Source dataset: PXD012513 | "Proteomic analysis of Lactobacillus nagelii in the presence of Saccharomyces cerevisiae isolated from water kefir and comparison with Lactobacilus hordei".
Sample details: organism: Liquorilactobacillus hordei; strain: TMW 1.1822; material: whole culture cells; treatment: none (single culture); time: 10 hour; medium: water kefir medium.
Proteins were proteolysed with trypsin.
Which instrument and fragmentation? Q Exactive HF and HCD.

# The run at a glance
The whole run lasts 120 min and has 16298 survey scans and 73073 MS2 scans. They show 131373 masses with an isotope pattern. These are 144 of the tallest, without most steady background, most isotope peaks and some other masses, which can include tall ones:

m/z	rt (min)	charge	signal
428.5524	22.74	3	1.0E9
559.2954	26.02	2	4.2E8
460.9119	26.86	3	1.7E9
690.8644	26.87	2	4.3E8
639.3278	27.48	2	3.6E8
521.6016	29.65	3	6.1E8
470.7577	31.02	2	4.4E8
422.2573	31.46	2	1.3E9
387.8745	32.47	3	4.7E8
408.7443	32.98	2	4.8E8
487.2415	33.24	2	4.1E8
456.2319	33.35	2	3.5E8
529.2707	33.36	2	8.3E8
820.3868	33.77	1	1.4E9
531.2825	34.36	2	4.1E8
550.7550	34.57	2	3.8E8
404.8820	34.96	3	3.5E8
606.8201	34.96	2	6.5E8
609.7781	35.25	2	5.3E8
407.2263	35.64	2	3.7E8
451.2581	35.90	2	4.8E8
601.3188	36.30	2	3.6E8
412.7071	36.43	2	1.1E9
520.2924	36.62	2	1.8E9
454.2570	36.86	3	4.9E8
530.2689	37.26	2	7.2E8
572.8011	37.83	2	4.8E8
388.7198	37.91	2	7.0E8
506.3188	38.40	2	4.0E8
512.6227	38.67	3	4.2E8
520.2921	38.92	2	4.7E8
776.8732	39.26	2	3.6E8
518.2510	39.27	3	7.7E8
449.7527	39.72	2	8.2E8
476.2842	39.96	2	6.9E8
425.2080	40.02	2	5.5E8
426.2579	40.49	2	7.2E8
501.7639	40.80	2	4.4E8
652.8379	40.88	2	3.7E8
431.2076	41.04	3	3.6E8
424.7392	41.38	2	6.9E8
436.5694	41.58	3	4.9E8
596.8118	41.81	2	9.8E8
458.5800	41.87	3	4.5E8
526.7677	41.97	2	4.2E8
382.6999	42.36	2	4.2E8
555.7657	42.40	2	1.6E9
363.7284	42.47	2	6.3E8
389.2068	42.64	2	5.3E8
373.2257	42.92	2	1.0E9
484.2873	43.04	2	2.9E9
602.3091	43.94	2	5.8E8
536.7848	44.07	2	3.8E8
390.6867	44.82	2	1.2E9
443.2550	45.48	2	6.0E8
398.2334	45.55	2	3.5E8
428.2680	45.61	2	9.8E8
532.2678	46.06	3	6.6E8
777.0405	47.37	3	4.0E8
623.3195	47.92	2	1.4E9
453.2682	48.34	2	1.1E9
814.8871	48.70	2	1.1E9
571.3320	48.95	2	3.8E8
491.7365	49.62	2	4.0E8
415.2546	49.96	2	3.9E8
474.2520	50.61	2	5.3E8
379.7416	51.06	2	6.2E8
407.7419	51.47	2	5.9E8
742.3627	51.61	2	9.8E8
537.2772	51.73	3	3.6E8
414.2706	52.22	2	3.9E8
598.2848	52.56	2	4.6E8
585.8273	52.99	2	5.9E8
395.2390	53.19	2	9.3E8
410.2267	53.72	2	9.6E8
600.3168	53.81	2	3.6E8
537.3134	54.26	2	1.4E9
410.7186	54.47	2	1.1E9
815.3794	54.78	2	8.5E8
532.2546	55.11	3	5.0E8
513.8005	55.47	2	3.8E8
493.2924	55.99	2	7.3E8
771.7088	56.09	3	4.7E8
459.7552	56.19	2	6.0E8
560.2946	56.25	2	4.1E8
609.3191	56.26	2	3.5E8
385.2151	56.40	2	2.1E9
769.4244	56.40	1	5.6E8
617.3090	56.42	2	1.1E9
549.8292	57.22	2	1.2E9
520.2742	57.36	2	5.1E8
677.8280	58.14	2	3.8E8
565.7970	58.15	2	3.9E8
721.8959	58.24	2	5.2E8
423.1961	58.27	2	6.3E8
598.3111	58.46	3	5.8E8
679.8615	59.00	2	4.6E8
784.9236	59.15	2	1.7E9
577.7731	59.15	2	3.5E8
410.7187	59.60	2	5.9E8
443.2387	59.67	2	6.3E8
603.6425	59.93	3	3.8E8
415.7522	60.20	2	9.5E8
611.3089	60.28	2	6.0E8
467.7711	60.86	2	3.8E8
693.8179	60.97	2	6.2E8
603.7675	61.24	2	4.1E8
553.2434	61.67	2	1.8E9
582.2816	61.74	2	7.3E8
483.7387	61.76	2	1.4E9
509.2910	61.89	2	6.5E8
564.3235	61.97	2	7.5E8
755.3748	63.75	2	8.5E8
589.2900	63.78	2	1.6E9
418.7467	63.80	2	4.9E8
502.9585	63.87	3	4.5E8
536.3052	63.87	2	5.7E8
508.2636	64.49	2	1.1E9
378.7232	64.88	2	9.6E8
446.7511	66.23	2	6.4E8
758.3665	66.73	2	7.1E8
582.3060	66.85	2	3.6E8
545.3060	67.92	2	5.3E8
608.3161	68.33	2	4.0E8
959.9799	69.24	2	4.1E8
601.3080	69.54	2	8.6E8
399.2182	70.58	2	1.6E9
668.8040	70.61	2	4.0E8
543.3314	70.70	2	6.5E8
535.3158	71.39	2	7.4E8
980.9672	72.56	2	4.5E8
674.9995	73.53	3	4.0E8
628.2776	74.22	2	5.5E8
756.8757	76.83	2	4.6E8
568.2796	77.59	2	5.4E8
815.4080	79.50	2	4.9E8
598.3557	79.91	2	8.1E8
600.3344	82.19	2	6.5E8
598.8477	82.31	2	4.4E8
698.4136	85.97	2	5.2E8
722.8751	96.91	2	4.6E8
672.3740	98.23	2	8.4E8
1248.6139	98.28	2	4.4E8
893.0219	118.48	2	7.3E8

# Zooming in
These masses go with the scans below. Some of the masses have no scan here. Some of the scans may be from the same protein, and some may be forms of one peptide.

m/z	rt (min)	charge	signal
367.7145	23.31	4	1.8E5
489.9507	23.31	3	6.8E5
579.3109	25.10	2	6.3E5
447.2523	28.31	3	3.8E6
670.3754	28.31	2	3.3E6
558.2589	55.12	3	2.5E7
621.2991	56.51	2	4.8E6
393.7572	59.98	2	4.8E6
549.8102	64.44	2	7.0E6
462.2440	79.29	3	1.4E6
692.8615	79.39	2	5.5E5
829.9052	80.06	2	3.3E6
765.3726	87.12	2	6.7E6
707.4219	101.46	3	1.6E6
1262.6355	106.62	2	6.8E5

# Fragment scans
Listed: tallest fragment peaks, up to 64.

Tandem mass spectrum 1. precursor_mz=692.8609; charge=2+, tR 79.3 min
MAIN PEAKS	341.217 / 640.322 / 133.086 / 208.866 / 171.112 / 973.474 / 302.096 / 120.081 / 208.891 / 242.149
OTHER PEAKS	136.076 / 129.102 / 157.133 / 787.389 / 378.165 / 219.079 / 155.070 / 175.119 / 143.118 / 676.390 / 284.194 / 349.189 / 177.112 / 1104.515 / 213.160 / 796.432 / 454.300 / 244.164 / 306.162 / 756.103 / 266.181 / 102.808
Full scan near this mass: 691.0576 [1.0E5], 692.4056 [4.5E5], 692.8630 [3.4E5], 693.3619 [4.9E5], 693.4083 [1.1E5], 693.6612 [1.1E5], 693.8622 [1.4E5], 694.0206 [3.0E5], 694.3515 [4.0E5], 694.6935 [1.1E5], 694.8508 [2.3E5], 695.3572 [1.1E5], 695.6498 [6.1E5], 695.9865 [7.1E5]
Assignments:
  349.189 y3 +MAK
  640.322 y6 +PGH
  787.389 y7 +F
  973.474 y8 +W
  171.112 b2 +AV
  284.194 b3 +I
  129.102 y1-H2O
  143.118 a2
  341.217 int. VIQ
  120.081 Imm-F
Call: AVIQWFPGHMAK
Reliability: very strong
Protein: Ribosome biogenesis GTPase A (BSQ49_06300, A0A3S6QP83, Liquorilactobacillus hordei)

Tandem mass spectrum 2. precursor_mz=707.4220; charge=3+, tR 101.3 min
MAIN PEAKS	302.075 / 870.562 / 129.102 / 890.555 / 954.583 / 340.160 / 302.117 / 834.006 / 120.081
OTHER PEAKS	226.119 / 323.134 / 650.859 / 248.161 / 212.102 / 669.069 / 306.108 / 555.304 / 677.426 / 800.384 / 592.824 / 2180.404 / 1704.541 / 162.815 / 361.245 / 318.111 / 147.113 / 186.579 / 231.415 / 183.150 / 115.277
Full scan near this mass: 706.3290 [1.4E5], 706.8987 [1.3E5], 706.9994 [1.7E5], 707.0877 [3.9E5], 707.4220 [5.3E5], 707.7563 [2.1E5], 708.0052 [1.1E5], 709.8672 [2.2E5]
Assignments:
  147.113 y1 +K
  248.161 y2 +T
  361.245 y3 +L
  870.562 y8
  677.426 y12²⁺
  834.006 y15²⁺ +AEI
  890.555 y16²⁺ +L
  954.583 y17²⁺ +Q
  669.069 y18³⁺ +P
  212.102 b2 +NP
  340.160 b3 +Q
  129.102 y1-H2O
  323.134 b3-NH3
  226.119 int. PQ
Call: NPQLAEILQNKPSILVLTK isolated at M+1
Reliability: strong
Protein: Ribosome biogenesis GTPase A (BSQ49_06300, A0A3S6QP83, Liquorilactobacillus hordei)

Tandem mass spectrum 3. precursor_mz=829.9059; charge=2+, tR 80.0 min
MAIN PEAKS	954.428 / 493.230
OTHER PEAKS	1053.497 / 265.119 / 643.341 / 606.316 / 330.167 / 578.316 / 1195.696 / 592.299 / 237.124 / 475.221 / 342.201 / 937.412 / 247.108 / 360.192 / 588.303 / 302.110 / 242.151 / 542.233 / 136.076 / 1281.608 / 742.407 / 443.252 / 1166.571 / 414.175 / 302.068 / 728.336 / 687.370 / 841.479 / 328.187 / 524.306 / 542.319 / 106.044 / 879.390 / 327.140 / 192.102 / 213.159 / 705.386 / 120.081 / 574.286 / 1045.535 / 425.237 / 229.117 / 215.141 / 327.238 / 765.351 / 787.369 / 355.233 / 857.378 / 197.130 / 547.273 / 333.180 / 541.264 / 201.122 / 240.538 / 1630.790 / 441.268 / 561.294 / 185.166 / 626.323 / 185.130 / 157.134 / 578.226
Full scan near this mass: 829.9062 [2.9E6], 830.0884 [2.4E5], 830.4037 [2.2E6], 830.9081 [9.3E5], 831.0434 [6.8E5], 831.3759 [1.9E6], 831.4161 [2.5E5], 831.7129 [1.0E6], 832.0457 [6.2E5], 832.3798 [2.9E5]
Assignments:
  327.140 y3 +HNG
  414.175 y4 +S
  542.233 y5 +Q
  728.336 y7 +SV
  857.378 y8 +E
  954.428 y9 +P
  1053.497 y10 +V
  1166.571 y11 +I
  1281.608 y12 +D
  265.119 b2 +YT
  493.230 b4 +LD
  606.316 b5 +I
  705.386 b6 +V
  937.412 y9-NH3
  247.108 b2-H2O
  360.192 b3-H2O
  475.221 b4-H2O
  588.303 b5-H2O
  687.370 b6-H2O
  237.124 a2
  578.316 a5
  185.166 int. IV-CO
  197.130 int. VP
  201.122 int. LD-CO
  213.159 int. IV
  215.141 int. TL
  229.117 int. LD
  328.187 int. DIV
  330.167 int. TLD
  342.201 int. LDI
  425.237 int. DIVP
  441.268 int. LDIV
  443.252 int. TLDI
  541.264 int. PESVQ
  136.076 Imm-Y
Call: YTLDIVPESVQSHNG
Reliability: very strong
Protein: Ribosome biogenesis GTPase A (BSQ49_06300, A0A3S6QP83, Liquorilactobacillus hordei)

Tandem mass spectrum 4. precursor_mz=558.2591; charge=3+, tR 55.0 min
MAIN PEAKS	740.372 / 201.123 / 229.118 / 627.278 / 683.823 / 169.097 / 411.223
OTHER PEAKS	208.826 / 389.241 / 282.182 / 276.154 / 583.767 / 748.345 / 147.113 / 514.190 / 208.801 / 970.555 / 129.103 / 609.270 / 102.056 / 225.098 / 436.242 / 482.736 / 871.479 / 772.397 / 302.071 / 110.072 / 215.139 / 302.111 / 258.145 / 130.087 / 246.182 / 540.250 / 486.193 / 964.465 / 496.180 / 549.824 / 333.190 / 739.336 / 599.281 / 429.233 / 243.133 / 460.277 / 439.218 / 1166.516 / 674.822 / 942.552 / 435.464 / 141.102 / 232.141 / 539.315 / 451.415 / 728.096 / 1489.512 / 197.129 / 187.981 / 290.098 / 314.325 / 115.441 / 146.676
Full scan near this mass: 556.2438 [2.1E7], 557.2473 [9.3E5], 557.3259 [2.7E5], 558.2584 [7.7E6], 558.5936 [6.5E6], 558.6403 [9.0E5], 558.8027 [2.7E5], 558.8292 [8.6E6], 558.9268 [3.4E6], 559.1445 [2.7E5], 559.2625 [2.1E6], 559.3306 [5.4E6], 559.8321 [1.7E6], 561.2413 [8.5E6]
Assignments: no assignments
Call: not identified

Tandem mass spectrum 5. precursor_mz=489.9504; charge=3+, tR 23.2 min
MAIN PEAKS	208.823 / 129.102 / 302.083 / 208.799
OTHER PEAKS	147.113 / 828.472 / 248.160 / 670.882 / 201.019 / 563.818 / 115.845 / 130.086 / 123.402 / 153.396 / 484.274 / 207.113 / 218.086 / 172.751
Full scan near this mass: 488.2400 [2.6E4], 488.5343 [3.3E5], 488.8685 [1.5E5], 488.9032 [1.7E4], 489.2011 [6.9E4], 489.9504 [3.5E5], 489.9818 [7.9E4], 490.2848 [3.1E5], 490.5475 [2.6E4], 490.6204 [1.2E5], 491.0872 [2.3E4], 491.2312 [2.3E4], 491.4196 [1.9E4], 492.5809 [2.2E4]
Assignments:
  147.113 y1 +K
  248.160 y2 +T
  828.472 y8
  563.818 y11²⁺ +AQV
  484.274 b9²⁺
  129.102 y1-H2O
  130.086 y1-NH3
Call: KNVAQVGNRPGVTK
Reliability: strong
Protein: Ribosome biogenesis GTPase A (BSQ49_06300, A0A3S6QP83, Liquorilactobacillus hordei)

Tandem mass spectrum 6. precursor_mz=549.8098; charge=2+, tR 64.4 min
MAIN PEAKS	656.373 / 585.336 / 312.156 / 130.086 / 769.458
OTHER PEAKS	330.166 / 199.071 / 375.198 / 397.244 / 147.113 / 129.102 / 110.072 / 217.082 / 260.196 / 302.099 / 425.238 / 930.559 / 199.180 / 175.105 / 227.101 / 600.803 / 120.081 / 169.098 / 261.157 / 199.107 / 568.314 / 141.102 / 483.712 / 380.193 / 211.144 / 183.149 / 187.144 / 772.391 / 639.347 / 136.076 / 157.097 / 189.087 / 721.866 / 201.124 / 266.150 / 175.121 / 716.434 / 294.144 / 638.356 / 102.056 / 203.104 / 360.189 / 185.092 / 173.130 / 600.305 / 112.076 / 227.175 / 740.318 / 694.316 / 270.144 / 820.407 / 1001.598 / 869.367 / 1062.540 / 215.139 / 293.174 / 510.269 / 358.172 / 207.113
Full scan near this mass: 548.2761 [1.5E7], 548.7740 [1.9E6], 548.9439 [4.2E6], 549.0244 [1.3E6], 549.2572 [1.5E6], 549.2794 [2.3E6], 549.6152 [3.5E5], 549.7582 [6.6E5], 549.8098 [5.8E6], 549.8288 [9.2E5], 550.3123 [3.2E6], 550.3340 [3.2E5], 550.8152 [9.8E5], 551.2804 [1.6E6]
Assignments:
  147.113 y1 +K
  261.157 y2 +N
  375.198 y3 +N
  585.336 y5 +PL
  293.174 y5²⁺
  656.373 y6 +A
  769.458 y7 +I
  217.082 b2 +ES
  330.166 b3 +L
  129.102 y1-H2O
  130.086 y1-NH3
  358.172 y3-NH3
  568.314 y5-NH3
  639.347 y6-NH3
  199.071 b2-H2O
  312.156 b3-H2O
  425.238 b4-H2O
  102.056 a1
  189.087 a2
  141.102 int. AP-CO
  169.098 int. AP
  173.130 int. SL-CO
  183.149 int. PL-CO
  199.180 int. LI-CO
  201.124 int. SL
  211.144 int. PL
  227.175 int. LI
Call: ESLIAPLNNK
Reliability: very strong
Protein: Polymerase (BSQ49_00370, A0A3S6QS75, Liquorilactobacillus hordei)

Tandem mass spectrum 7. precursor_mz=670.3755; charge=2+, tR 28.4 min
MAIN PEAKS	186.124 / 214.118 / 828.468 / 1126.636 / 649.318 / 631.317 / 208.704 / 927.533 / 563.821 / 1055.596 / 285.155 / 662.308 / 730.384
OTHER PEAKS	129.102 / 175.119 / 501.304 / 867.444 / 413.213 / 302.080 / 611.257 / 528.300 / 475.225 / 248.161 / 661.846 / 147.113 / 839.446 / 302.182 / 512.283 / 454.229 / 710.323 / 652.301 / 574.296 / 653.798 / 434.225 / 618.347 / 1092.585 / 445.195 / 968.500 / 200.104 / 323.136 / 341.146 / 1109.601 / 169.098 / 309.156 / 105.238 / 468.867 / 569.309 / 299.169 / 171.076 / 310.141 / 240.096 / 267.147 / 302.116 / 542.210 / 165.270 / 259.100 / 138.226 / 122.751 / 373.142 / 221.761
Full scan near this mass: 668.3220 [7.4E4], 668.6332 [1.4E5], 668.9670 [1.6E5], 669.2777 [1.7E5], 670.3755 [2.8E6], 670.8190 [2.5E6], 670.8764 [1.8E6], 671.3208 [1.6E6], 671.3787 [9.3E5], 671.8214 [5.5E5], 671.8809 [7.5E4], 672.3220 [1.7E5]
Relative to scan 5, the neutral mass is about 128.09 Da lighter. The peaks in common include that scan's y1, y2, y8 and y11²⁺.
Assignments:
  147.113 y1 +K
  248.161 y2 +T
  501.304 y5 +PGV
  828.468 y8 +GNR
  927.533 y9 +V
  1055.596 y10 +Q
  528.300 y10²⁺
  1126.636 y11 +A
  563.821 y11²⁺
  214.118 b2 +NV
  285.155 b3 +A
  413.213 b4 +Q
  512.283 b5 +V
  569.309 b6 +G
  839.446 b8 +NR
  1092.585 b11 +PGV
  129.102 y1-H2O
  1109.601 y11-NH3
  267.147 b3-H2O
  186.124 a2
  200.104 int. AQ
  299.169 int. VAQ
Call: NVAQVGNRPGVTK
Reliability: very strong
Protein: Ribosome biogenesis GTPase A (BSQ49_06300, A0A3S6QP83, Liquorilactobacillus hordei)

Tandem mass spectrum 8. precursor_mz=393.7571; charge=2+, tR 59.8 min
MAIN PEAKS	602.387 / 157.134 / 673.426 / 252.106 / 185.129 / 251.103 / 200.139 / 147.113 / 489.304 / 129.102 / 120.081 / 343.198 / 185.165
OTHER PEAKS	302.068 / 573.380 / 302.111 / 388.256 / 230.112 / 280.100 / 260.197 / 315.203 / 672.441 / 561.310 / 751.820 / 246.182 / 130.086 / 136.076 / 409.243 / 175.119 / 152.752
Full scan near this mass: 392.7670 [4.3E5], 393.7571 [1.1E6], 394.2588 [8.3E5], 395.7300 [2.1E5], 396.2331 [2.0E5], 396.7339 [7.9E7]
Assignments:
  147.113 y1 +K
  260.197 y2 +I
  388.256 y4 +GA
  489.304 y5 +T
  602.387 y6 +L
  673.426 y7 +A
  185.129 b2 +LA
  129.102 y1-H2O
  130.086 y1-NH3
  157.134 a2
  230.112 int. TGA
  343.198 int. ALTG
Call: LALTGAIK
Reliability: very strong
Protein: Ribosome biogenesis GTPase A (BSQ49_06300, A0A3S6QP83, Liquorilactobacillus hordei)

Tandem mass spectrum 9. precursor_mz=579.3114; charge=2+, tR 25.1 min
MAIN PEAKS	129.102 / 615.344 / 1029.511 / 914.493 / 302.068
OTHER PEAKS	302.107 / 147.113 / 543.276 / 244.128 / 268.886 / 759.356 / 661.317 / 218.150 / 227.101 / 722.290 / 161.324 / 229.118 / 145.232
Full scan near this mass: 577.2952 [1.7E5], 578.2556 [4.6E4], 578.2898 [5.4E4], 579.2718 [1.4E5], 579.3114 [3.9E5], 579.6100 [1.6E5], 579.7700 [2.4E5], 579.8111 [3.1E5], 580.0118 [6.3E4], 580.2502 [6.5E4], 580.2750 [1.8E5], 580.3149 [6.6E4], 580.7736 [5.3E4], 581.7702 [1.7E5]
Assignments:
  147.113 y1 +K
  218.150 y2 +A
  615.344 y6
  914.493 y9 +LAD
  1029.511 y10 +D
  244.128 b2 +KD
  543.276 b5 +LAD
  129.102 y1-H2O
  227.101 b2-NH3
  229.118 int. DL
Call: KDLADPQATAK
Reliability: very strong
Protein: Ribosome biogenesis GTPase A (BSQ49_06300, A0A3S6QP83, Liquorilactobacillus hordei)

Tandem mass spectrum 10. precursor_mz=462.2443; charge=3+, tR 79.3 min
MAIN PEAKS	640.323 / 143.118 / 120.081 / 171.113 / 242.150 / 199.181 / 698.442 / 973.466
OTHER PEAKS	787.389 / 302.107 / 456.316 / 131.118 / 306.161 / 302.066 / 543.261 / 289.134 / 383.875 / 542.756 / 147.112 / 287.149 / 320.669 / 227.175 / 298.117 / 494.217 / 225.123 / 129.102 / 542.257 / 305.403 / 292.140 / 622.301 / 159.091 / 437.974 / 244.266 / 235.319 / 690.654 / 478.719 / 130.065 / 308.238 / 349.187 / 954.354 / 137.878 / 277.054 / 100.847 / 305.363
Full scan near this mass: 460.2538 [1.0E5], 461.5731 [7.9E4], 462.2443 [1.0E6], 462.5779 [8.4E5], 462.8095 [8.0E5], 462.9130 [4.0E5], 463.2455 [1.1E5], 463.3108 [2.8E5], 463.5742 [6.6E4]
The same neutral mass as scan 1, in a different charge state and at about the same time. The peaks in common include scan 1's b2, y3, y6, y7 and y8.
Assignments:
  147.112 y1 +K
  349.187 y3 +MA
  543.261 y5 +GH
  640.323 y6 +P
  320.669 y6²⁺
  787.389 y7 +F
  973.466 y8 +W
  171.113 b2 +AV
  129.102 y1-H2O
  478.719 y8-NH3²⁺
  542.756 y9-NH3²⁺
  143.118 a2
  242.150 int. IQ
  292.140 int. PGH
  494.217 int. PGHMA
  120.081 Imm-F
  159.091 Imm-W
Call: AVIQWFPGHMAK
Reliability: very strong
Protein: Ribosome biogenesis GTPase A (BSQ49_06300, A0A3S6QP83, Liquorilactobacillus hordei)

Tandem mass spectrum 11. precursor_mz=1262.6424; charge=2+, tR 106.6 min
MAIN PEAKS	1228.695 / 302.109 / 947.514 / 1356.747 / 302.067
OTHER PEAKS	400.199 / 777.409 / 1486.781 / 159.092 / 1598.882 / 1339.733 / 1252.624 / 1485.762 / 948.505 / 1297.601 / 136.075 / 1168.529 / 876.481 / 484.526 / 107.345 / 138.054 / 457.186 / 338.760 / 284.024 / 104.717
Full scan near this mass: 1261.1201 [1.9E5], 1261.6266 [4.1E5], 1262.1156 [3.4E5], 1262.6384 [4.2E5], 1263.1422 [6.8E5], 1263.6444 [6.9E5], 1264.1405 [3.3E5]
Assignments:
  777.409 y8
  876.481 y9 +V
  947.514 y10 +A
  1228.695 y13 +PAI
  1356.747 y14 +Q
  1598.882 y16 +LE
  400.199 b3 +WVN
  1168.529 b9
  1339.733 y14-NH3
  136.075 Imm-Y
  159.092 Imm-W
Call: WVNYYEALEQPAIAVNSTAGSLK
Reliability: strong
Protein: Ribosome biogenesis GTPase A (BSQ49_06300, A0A3S6QP83, Liquorilactobacillus hordei)

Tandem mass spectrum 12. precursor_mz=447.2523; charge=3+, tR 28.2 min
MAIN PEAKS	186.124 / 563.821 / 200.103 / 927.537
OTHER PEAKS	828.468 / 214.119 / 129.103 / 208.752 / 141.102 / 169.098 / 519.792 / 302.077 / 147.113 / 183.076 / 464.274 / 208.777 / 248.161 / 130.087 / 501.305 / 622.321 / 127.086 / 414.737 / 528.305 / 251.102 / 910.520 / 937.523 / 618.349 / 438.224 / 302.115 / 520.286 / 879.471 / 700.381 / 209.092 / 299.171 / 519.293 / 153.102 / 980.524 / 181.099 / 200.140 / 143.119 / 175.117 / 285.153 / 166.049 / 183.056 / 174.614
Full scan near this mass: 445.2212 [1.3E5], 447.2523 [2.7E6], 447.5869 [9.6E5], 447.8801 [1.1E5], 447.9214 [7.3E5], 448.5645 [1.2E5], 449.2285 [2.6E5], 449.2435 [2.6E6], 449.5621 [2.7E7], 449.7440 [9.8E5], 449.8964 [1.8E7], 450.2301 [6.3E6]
Same neutral mass as scan 7, in a different charge state and at about the same time. The peaks in common include that scan's b3, y1, y2, y5, y8, y9, y10²⁺ and y11²⁺.
Assignments:
  147.113 y1 +K
  248.161 y2 +T
  501.305 y5 +PGV
  828.468 y8 +GNR
  414.737 y8²⁺
  927.537 y9 +V
  464.274 y9²⁺
  528.305 y10²⁺ +Q
  563.821 y11²⁺ +A
  214.119 b2 +NV
  285.153 b3 +A
  129.103 y1-H2O
  130.087 y1-NH3
  910.520 y9-NH3
  519.293 y10-H2O²⁺
  519.792 y10-NH3²⁺
  186.124 a2
  200.103 int. AQ
  299.171 int. VAQ
Call: NVAQVGNRPGVTK
Reliability: very strong
Protein: Ribosome biogenesis GTPase A (BSQ49_06300, A0A3S6QP83, Liquorilactobacillus hordei)

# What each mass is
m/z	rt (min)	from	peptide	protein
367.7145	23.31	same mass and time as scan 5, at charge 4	KNVAQVGNRPGVTK	Ribosome biogenesis GTPase A (A0A3S6QP83)
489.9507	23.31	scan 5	KNVAQVGNRPGVTK	Ribosome biogenesis GTPase A (A0A3S6QP83)
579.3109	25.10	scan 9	KDLADPQATAK	Ribosome biogenesis GTPase A (A0A3S6QP83)
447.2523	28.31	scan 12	NVAQVGNRPGVTK	Ribosome biogenesis GTPase A (A0A3S6QP83)
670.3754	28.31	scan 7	NVAQVGNRPGVTK	Ribosome biogenesis GTPase A (A0A3S6QP83)
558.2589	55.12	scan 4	not assigned	-
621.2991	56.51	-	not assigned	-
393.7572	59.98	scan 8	LALTGAIK	Ribosome biogenesis GTPase A (A0A3S6QP83)
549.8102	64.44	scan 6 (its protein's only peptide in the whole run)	ESLIAPLNNK	Polymerase (A0A3S6QS75) (rests on one peptide)
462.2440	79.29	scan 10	AVIQWFPGHMAK	Ribosome biogenesis GTPase A (A0A3S6QP83)
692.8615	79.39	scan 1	AVIQWFPGHMAK	Ribosome biogenesis GTPase A (A0A3S6QP83)
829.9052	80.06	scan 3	YTLDIVPESVQSHNG	Ribosome biogenesis GTPase A (A0A3S6QP83)
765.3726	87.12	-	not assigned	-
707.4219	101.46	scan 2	NPQLAEILQNKPSILVLTK isolated at M+1	Ribosome biogenesis GTPase A (A0A3S6QP83)
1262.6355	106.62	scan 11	WVNYYEALEQPAIAVNSTAGSLK	Ribosome biogenesis GTPase A (A0A3S6QP83)

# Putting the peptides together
- Scans 1, 2, 3, 5, 7, 8, 9, 10, 11 and 12: 8 peptides of Ribosome biogenesis GTPase A (BSQ49_06300, A0A3S6QP83, Liquorilactobacillus hordei). These scans cover residues 2-13, 42-94, 143-156, 189-196 and 272-286 of its 286 residues.